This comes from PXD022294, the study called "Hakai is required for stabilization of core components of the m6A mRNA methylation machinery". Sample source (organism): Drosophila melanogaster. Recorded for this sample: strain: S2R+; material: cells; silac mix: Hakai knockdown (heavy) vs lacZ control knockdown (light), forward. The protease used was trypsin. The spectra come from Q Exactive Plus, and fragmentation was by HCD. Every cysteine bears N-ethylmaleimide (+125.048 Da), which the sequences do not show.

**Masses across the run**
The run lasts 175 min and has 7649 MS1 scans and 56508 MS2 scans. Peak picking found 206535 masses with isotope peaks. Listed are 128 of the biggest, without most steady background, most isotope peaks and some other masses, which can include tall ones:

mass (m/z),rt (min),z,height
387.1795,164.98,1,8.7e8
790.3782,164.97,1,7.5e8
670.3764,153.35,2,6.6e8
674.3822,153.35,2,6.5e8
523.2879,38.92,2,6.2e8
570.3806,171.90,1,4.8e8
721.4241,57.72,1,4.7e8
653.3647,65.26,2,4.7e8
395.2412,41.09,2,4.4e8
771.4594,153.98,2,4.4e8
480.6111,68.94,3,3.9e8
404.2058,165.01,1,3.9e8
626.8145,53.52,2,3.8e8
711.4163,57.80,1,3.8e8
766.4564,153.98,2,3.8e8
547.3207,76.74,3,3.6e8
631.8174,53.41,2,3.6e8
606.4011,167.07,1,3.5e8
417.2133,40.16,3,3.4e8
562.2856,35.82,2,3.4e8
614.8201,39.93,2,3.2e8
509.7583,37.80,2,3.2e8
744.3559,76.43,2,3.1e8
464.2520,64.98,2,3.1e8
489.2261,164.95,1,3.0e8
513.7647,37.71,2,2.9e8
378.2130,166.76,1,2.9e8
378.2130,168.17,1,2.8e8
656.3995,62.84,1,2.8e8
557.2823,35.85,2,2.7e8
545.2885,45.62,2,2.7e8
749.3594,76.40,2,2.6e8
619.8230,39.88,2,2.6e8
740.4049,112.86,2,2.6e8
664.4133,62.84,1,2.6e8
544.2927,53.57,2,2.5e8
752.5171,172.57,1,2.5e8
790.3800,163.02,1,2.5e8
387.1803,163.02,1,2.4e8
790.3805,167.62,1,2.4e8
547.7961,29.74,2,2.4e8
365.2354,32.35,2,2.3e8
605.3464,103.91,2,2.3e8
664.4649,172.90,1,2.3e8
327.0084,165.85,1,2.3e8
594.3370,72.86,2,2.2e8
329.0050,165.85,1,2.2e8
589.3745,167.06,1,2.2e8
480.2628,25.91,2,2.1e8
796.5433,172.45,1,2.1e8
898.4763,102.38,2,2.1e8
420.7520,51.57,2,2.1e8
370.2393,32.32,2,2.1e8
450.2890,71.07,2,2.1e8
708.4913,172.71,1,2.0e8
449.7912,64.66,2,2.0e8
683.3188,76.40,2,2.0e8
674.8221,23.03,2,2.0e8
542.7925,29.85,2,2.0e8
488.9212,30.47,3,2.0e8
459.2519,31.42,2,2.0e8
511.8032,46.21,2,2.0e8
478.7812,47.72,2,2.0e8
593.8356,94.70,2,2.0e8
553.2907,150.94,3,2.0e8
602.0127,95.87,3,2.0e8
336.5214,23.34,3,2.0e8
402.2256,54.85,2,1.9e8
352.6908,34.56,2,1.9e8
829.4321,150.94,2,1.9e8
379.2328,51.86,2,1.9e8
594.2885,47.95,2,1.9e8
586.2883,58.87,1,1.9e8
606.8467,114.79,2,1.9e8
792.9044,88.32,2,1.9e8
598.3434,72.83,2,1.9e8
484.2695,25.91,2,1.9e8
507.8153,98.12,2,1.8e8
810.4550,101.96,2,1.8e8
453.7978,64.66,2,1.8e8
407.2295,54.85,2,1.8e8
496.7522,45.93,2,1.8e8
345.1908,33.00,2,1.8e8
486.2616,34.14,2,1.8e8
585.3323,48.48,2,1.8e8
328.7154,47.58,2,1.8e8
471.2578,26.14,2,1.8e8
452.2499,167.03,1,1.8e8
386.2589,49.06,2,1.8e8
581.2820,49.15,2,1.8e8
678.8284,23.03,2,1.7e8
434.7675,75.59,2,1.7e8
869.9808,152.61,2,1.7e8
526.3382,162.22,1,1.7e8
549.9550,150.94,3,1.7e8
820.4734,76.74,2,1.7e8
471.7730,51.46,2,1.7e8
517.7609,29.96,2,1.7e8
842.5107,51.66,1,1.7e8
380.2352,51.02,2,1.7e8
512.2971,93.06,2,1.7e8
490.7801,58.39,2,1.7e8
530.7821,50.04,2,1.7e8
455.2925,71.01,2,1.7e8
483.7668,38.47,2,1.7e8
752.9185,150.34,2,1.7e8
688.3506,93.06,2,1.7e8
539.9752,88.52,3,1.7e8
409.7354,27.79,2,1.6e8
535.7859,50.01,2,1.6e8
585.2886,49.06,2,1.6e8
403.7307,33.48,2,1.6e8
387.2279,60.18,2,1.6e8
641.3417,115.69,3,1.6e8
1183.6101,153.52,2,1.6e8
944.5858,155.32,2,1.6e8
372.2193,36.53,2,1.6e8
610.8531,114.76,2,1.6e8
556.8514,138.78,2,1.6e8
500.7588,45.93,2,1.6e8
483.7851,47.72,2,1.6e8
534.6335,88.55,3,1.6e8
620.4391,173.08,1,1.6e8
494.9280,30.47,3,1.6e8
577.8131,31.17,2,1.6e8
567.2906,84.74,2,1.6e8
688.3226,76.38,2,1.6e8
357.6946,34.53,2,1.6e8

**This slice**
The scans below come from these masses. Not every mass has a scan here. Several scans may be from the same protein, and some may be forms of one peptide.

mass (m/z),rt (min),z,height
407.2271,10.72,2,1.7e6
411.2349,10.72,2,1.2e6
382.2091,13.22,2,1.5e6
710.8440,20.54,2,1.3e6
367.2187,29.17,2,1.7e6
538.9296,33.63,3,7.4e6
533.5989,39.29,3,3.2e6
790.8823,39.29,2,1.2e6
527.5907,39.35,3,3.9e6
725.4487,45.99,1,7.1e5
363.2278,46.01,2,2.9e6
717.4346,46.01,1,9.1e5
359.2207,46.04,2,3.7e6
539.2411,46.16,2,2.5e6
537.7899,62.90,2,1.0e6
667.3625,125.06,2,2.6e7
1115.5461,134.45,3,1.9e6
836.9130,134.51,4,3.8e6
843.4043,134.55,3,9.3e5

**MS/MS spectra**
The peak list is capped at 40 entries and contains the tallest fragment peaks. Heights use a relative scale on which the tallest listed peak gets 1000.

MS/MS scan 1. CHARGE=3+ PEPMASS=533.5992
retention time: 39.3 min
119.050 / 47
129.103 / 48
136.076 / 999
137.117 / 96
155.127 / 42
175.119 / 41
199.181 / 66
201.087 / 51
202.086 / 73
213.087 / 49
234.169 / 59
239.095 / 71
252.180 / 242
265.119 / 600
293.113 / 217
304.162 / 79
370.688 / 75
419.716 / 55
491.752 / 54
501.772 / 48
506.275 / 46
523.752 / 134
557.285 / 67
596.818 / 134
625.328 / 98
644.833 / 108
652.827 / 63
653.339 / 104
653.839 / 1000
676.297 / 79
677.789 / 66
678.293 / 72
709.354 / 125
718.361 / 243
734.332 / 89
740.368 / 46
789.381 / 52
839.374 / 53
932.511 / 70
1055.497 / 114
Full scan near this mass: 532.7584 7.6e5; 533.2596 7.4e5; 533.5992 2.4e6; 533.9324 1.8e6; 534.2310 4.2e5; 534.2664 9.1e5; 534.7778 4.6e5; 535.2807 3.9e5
Shortlist:
  YEGGPYGQR[+10.0083]PMTPK[+8.0142]	almost certain
Protein: RH13835p (Dmel\CG5746, Q8IGI0)
Annotation: 653.839 is y12^2, 136.076 is imm Y, 265.119 is a2, 718.361 is y13^2, 252.180 is y2, 293.113 is b2, 596.818 is y10^2, 709.354 is y13-H2O^2, 644.833 is y12-H2O^2, 625.328 is y11^2, 137.117 is y1-H2O, 932.511 is y8, 234.169 is y2-H2O, 155.127 is y1

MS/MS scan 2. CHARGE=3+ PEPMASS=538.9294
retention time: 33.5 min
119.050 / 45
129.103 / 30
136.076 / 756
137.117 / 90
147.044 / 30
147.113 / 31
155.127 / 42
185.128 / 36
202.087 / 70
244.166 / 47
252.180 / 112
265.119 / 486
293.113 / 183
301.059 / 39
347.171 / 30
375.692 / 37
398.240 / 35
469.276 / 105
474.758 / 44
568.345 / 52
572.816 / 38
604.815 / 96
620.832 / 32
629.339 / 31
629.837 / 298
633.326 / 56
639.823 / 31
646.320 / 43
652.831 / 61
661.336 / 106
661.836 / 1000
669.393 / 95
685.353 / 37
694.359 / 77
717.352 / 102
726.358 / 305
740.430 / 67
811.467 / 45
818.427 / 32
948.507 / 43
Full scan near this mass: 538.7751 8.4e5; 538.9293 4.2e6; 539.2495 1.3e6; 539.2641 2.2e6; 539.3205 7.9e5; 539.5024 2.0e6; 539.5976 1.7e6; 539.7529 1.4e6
Relative to scan 1, this peptide measures about 15.99 Da heavier. Shared peaks include that scan's b2, y1 and y2. Shifted by that mass, divided by the ion's charge: that scan's y8 to 948.507, y10^2 to 604.815, y11^2 to 633.326, y12^2 to 661.836, y13^2 to 726.358.
Shortlist:
  YEGGPYGQR[+10.0083]PM[+15.9949]TPK[+8.0142]	almost certain
Protein: RH13835p (Dmel\CG5746, Q8IGI0)
Annotation: 661.836 is y12^2, 136.076 is imm Y, 265.119 is a2, 726.358 is y13^2, 629.837 is y12-CH4SO^2, 293.113 is b2, 252.180 is y2, 717.352 is y13-H2O^2, 604.815 is y10^2, 137.117 is y1-H2O, 694.359 is y13-CH4SO^2, 652.831 is y12-H2O^2, 633.326 is y11^2, 474.758 is y8^2, 948.507 is y8, 155.127 is y1, 572.816 is y10-CH4SO^2

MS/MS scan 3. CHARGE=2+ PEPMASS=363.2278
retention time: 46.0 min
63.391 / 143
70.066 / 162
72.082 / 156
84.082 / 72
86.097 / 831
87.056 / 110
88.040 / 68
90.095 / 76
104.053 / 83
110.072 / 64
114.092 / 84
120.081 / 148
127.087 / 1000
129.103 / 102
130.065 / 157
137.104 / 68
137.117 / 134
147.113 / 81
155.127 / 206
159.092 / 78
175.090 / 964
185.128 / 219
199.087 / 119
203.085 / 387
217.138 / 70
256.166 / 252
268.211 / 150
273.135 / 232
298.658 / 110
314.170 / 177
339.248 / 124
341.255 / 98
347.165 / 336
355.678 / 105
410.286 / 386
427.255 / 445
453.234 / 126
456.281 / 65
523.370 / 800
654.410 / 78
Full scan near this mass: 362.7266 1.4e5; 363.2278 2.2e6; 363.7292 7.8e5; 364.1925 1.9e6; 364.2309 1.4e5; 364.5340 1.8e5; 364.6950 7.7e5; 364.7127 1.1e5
Shortlist:
  AMIAAIK[+8.0142]	almost certain
Protein: WD repeat-containing protein 55 homolog (CG14722, Q8T088)
Annotation: 175.090 is a2, 86.097 is imm L/I, 523.370 is y5, 203.085 is b2, 410.286 is y4, 256.166 is int IAA, 185.128 is int IA, 155.127 is y1, 268.211 is y2, 137.117 is y1-H2O, 339.248 is y3, 104.053 is imm M, 654.410 is y6

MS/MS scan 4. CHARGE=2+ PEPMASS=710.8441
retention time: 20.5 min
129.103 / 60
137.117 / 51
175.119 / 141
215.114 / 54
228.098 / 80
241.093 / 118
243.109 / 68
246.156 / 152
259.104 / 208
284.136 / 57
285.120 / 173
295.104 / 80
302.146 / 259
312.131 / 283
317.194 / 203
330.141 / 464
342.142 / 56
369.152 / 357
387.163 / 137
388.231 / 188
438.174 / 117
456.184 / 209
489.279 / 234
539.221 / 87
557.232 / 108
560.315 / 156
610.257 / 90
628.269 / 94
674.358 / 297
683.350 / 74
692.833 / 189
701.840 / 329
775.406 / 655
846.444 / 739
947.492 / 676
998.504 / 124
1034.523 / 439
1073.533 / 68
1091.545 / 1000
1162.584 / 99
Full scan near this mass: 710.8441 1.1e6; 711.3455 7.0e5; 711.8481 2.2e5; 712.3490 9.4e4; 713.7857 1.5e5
Shortlist:
  SGGGAGSTATNATAAAR	almost certain
Protein: RH70372p (CG6340, Q8MQL9)
Annotation: 1091.545 is y12, 846.444 is y9, 947.492 is y10, 775.406 is y8, 330.141 is b5, 1034.523 is y11, 369.152 is b6-H2O, 701.840 is prec-H2O^2, 674.358 is y7, 312.131 is b5-H2O, 302.146 is a5, 489.279 is y5, 456.184 is b7-H2O, 259.104 is b4, 317.194 is y3, 388.231 is y4, 560.315 is y6, 246.156 is y2, 175.119 is y1, 387.163 is b6, 241.093 is b4-H2O, 557.232 is b8-H2O, 1162.584 is y13, 628.269 is b9-H2O, 1073.533 is y12-H2O, 243.109 is int GGGA

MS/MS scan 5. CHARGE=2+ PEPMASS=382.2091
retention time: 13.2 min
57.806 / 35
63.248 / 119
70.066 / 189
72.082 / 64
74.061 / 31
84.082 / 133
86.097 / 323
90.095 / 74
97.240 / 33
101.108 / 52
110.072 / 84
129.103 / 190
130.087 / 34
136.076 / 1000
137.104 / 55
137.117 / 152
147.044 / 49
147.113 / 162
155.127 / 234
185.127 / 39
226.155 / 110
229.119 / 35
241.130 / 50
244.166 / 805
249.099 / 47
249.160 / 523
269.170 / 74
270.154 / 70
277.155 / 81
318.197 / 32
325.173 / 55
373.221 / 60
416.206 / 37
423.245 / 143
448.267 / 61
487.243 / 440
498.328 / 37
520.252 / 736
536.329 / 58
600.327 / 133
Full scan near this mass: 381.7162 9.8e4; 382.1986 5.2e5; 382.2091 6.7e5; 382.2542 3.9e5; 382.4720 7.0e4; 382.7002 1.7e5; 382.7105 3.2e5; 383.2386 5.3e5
Shortlist: none found

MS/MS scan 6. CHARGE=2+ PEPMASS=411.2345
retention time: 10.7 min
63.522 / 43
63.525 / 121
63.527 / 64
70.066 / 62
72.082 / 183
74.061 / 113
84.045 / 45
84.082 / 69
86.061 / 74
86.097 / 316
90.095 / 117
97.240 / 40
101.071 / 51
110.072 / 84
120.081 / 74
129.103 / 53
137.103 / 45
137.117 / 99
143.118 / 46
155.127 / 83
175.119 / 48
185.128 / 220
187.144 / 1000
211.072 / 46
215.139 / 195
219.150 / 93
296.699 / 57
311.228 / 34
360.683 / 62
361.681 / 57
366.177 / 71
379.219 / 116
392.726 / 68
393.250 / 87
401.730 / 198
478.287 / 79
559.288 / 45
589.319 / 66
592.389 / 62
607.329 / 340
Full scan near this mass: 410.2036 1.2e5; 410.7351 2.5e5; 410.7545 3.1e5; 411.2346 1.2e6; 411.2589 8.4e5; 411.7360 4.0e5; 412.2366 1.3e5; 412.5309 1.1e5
Shortlist:
  TIEVHSK[+8.0142]	highly likely
Protein: WD repeat-containing protein 55 homolog (CG14722, Q8T088)
Annotation: 187.144 is a2, 607.329 is y5, 86.097 is imm L/I, 215.139 is b2, 72.082 is imm V, 379.219 is y3, 74.061 is a1, 137.117 is y1-H2O, 110.072 is imm H, 155.127 is y1, 478.287 is y4, 366.177 is int EVH, 589.319 is y5-H2O, 84.045 is imm E-H2O

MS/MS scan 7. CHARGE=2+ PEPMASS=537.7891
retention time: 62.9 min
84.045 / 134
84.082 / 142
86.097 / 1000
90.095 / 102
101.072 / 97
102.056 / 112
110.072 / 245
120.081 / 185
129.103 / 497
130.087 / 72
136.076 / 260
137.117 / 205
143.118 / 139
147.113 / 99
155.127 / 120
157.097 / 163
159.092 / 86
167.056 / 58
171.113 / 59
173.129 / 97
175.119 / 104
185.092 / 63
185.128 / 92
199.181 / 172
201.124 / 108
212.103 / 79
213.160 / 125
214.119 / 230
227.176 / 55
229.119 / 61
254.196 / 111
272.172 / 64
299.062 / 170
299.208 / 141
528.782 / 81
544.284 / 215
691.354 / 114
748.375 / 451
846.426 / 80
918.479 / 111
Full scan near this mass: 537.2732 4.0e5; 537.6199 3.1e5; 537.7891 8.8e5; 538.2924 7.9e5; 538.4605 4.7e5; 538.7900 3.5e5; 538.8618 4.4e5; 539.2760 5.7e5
Shortlist:
  GVGLGFGSQPR	almost certain
Protein: RH70372p (CG6340, Q8MQL9)
Annotation: 86.097 is imm L/I, 129.103 is a2, 748.375 is y7, 214.119 is b3, 544.284 is y5, 120.081 is imm F, 157.097 is b2, 143.118 is int GL-CO, 84.045 is imm Q-NH3, 691.354 is y6, 918.479 is y9, 175.119 is y1, 101.072 is imm Q, 528.782 is prec-H2O^2, 272.172 is y2, 171.113 is int GL

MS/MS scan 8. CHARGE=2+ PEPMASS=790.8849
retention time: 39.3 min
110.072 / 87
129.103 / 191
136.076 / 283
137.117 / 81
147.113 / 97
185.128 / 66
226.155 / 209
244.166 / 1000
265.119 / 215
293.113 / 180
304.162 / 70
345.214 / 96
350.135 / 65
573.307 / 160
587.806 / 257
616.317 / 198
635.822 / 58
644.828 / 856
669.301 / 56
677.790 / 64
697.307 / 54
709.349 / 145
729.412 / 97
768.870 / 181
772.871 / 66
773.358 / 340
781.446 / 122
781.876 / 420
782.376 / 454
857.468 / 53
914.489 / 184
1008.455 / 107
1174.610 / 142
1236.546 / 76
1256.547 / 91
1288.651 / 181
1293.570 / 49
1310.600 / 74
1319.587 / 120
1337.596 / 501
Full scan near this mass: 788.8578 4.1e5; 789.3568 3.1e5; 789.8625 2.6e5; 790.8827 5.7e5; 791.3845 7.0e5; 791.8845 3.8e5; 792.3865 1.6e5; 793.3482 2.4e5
Compared with scan 1, this peptide measures about 18.02 Da lighter. Recurring here: scan 1's b2. Moved by the same mass, divided by the ion's charge: that scan's y8 to 914.489, y10^2 to 587.806, y11^2 to 616.317, y12^2 to 644.828, y13^2 to 709.349.
Shortlist:
  YEGGPYGQRPMTPK	almost certain
Protein: RH13835p (Dmel\CG5746, Q8IGI0)
Annotation: 244.166 is y2, 644.828 is y12^2, 1337.596 is b12, 782.376 is prec-H2O^2+i, 781.876 is prec-H2O^2, 136.076 is imm Y, 587.806 is y10^2, 265.119 is a2, 226.155 is y2-H2O, 616.317 is y11^2, 129.103 is y1-H2O, 914.489 is y8, 1288.651 is y12, 293.113 is b2, 573.307 is y5, 709.349 is y13^2, 1174.610 is y10, 1319.587 is b12-H2O, 1008.455 is b9, 147.113 is y1, 729.412 is y6, 345.214 is y3, 1236.546 is b11, 350.135 is b3, 635.822 is y12-H2O^2, 669.301 is b12^2, 857.468 is y7

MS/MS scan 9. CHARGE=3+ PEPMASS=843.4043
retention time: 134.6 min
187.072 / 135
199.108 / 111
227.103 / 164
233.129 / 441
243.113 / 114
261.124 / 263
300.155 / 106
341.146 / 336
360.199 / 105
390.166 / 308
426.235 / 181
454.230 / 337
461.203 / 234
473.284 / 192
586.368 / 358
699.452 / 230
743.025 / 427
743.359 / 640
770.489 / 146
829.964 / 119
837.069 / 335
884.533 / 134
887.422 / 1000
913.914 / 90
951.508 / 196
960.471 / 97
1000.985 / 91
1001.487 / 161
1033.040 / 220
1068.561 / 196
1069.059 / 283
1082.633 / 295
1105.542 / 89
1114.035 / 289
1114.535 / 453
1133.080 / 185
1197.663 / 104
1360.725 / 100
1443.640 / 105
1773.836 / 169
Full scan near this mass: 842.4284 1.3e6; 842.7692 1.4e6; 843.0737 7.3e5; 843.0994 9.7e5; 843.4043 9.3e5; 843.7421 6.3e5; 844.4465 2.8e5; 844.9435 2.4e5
Shortlist: no confident match

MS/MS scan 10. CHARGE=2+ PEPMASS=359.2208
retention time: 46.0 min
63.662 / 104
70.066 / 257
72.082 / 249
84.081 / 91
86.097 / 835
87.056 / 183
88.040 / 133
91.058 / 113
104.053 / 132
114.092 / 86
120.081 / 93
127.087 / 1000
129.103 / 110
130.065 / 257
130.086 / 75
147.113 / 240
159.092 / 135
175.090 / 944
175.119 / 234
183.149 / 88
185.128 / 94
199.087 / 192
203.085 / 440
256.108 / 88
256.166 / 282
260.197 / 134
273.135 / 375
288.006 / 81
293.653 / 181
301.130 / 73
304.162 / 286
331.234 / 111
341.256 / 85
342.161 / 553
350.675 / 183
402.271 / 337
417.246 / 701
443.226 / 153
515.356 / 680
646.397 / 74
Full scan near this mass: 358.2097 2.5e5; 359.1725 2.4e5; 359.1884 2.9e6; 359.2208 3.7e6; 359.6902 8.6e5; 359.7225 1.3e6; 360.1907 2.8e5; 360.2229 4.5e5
Relative to scan 3, this peptide measures about 8.01 Da lighter. Shared peaks include that scan's b2. Moved by the same mass: that scan's y1 to 147.113, y2 to 260.197, y3 to 331.234, y4 to 402.271, y5 to 515.356.
Shortlist:
  AMIAAIK	almost certain
Protein: WD repeat-containing protein 55 homolog (CG14722, Q8T088)
Annotation: 175.090 is a2, 86.097 is imm L/I, 515.356 is y5, 203.085 is b2, 402.271 is y4, 256.166 is int IAA, 147.113 is y1, 260.197 is y2, 104.053 is imm M, 331.234 is y3, 129.103 is y1-H2O, 84.081 is imm K-NH3, 130.086 is y1-NH3, 646.397 is y6

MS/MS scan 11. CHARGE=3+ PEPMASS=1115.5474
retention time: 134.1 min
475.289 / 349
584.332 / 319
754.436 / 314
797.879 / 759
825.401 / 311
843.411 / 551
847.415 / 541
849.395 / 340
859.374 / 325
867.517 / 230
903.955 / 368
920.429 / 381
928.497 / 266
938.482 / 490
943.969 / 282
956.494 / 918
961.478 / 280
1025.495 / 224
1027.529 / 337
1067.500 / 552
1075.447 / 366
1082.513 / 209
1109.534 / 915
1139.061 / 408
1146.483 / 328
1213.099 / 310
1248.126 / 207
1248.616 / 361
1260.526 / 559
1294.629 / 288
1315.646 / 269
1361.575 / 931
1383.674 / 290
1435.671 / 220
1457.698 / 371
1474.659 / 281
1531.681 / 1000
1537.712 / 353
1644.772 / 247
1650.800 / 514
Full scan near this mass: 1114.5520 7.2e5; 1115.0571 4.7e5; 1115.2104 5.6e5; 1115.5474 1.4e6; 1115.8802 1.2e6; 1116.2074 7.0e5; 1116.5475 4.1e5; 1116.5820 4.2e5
Shortlist:
  LYETAHDDAINTLHVLNENLFASGDDAGTVK picked at isotope +1	highly likely
Protein: WD repeat-containing protein 55 homolog (CG14722, Q8T088)
Annotation: 1109.534 is prec-NH3^3, 797.879 is b14^2, 1067.500 is y11, 847.415 is b15^2, 1650.800 is y16, 1139.061 is b20^2, 920.429 is y10, 1457.698 is b13, 903.955 is b16^2, 1248.616 is y24-H2O^2, 1537.712 is y15, 475.289 is y5, 849.395 is y9, 1383.674 is y26^2, 1294.629 is y13, 943.969 is y18^2, 1025.495 is b18^2, 1082.513 is b19^2, 1248.126 is b22^2

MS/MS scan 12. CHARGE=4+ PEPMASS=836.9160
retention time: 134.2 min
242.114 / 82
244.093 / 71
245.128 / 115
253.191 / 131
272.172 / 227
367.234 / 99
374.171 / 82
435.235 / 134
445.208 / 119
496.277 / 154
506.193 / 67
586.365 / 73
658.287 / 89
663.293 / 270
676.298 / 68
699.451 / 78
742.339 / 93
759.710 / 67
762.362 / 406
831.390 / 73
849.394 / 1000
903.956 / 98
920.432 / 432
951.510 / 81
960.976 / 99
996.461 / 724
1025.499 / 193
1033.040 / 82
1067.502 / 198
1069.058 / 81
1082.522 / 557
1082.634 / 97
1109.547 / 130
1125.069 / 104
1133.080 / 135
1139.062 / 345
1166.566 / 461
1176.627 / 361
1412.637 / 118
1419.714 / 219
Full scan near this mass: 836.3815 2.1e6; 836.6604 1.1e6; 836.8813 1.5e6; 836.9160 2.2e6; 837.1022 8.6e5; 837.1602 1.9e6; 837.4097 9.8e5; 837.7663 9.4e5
Shortlist:
  LYETAHDDAINTLHVLNENLFASGDDAGTVK picked at isotope +1	highly likely
Protein: WD repeat-containing protein 55 homolog (CG14722, Q8T088)
Annotation: 849.394 is y9, 1082.522 is b19^2, 920.432 is y10, 762.362 is y8, 1139.062 is b20^2, 1067.502 is y11, 1025.499 is b18^2, 960.976 is b17^2, 903.956 is b16^2, 831.390 is y9-H2O, 244.093 is int NE, 759.710 is b20^3

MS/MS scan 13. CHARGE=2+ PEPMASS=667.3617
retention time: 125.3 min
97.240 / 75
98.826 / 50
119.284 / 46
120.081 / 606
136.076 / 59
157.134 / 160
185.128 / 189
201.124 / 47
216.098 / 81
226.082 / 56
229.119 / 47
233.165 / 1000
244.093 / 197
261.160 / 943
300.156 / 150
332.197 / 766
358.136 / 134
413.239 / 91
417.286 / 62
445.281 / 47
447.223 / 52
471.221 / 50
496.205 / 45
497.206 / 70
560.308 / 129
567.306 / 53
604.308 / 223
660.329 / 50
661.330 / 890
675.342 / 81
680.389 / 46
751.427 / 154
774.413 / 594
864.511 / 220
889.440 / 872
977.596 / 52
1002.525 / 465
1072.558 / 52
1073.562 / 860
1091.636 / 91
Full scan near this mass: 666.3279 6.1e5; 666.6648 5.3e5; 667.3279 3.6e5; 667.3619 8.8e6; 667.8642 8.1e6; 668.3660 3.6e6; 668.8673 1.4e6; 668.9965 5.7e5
Shortlist: unidentified

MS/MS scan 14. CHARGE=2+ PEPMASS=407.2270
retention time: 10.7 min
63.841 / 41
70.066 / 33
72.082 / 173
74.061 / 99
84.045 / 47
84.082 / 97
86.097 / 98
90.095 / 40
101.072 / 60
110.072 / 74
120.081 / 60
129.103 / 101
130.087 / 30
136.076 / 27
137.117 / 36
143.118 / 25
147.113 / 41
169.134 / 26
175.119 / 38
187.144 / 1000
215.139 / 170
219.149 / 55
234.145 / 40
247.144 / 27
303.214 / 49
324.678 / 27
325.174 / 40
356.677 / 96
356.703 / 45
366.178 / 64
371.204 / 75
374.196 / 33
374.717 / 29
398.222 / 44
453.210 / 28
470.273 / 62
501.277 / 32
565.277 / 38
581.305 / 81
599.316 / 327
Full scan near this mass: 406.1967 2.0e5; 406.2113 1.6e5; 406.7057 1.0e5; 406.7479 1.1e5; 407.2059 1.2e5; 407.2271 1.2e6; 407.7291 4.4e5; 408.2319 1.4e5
Against scan 6, this peptide measures about 8.02 Da lighter. Recurring here: scan 6's b2. Shifted by that mass: that scan's y1 to 147.113, y3 to 371.204, y4 to 470.273, y5 to 599.316.
Shortlist:
  TIEVHSK	almost certain
Protein: WD repeat-containing protein 55 homolog (CG14722, Q8T088)
Annotation: 187.144 is a2, 599.316 is y5, 72.082 is imm V, 215.139 is b2, 129.103 is y1-H2O, 74.061 is a1, 86.097 is imm L/I, 84.082 is imm K-NH3, 581.305 is y5-H2O, 371.204 is y3, 110.072 is imm H, 366.178 is int EVH, 470.273 is y4, 84.045 is imm E-H2O, 356.703 is y6^2, 398.222 is prec-H2O^2, 147.113 is y1, 234.145 is y2, 130.087 is y1-NH3, 453.210 is int EVHS

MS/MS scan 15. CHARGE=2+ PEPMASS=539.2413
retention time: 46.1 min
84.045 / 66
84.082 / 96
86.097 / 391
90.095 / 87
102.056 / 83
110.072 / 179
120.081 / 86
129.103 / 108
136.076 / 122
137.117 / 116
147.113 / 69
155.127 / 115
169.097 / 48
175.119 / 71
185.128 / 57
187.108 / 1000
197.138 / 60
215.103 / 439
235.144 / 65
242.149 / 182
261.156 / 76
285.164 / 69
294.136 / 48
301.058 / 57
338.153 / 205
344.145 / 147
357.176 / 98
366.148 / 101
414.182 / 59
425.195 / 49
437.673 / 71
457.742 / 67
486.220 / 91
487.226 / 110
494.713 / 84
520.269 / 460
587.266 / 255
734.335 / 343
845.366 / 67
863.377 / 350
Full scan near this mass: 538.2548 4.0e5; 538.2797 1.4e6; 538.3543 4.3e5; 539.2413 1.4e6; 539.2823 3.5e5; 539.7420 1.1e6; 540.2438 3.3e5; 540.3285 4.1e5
Shortlist:
  DVEFTEDGR[+10.0083]	almost certain
Protein: WD repeat-containing protein 55 homolog (CG14722, Q8T088)
Annotation: 187.108 is a2, 215.103 is b2, 863.377 is y7, 734.335 is y6, 587.266 is y5, 242.149 is y2, 344.145 is b3, 357.176 is y3, 486.220 is y4, 120.081 is imm F, 102.056 is imm E, 845.366 is y7-H2O, 84.045 is imm E-H2O, 185.128 is y1, 294.136 is y5^2

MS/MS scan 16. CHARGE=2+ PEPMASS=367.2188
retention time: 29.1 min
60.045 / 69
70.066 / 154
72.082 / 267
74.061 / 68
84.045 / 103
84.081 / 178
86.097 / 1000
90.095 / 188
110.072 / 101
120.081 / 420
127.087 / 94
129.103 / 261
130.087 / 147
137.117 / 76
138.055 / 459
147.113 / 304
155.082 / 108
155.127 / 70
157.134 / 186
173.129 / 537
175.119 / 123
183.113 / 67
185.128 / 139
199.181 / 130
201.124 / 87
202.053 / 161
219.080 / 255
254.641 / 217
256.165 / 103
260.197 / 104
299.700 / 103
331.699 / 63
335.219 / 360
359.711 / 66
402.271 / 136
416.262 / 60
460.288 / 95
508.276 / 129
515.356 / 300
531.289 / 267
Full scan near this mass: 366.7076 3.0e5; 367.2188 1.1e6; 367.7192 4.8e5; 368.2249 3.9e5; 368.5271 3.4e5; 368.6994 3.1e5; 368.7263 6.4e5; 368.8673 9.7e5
Relative to scan 10, this peptide measures about 16.00 Da heavier. Shared peaks include that scan's y1, y2, y4 and y5. Moved by the same mass: scan 10's b2 to 219.080.
Shortlist:
  AM[+15.9949]IAAIK	almost certain
Protein: WD repeat-containing protein 55 homolog (CG14722, Q8T088)
Annotation: 86.097 is imm L/I, 335.219 is prec-CH4SO^2, 147.113 is y1, 515.356 is y5, 129.103 is y1-H2O, 219.080 is b2, 84.081 is imm K-NH3, 130.087 is y1-NH3, 402.271 is y4, 155.082 is b2-CH4SO, 260.197 is y2, 256.165 is int IAA, 299.700 is y6-CH4SO^2, 331.699 is y6^2

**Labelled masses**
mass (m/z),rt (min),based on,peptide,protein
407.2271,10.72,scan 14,TIEVHSK,CG14722
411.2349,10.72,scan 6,TIEVHSK[+8.0142],CG14722
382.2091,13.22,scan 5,unlabelled,-
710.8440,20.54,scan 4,SGGGAGSTATNATAAAR,RH70372p (Q8MQL9)
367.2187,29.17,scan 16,AM[+15.9949]IAAIK,CG14722
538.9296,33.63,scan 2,YEGGPYGQR[+10.0083]PM[+15.9949]TPK[+8.0142],RH13835p (Q8IGI0)
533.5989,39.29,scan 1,YEGGPYGQR[+10.0083]PMTPK[+8.0142],RH13835p (Q8IGI0)
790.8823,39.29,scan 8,YEGGPYGQRPMTPK,RH13835p (Q8IGI0)
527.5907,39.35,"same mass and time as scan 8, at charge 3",YEGGPYGQRPMTPK,RH13835p (Q8IGI0)
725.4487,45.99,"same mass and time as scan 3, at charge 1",AMIAAIK[+8.0142],CG14722
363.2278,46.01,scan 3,AMIAAIK[+8.0142],CG14722
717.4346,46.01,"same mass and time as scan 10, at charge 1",AMIAAIK,CG14722
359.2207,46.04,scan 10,AMIAAIK,CG14722
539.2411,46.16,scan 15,DVEFTEDGR[+10.0083],CG14722
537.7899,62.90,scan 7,GVGLGFGSQPR,RH70372p (Q8MQL9)
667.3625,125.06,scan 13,unlabelled,-
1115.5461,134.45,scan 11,LYETAHDDAINTLHVLNENLFASGDDAGTVK picked at isotope +1,CG14722
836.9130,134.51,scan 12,LYETAHDDAINTLHVLNENLFASGDDAGTVK picked at isotope +1,CG14722
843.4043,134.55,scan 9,unlabelled,-

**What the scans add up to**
- Scans 3, 6, 10, 11, 12, 14, 15 and 16: 4 peptides of WD repeat-containing protein 55 homolog (CG14722, Q8T088). These scans cover residues 138-144, 195-201, 205-213 and 237-267 of its 498 residues.
- Scans 4 and 7: 2 peptides of RH70372p (CG6340, Q8MQL9). These scans cover residues 289-305 and 501-511 of its 513 residues.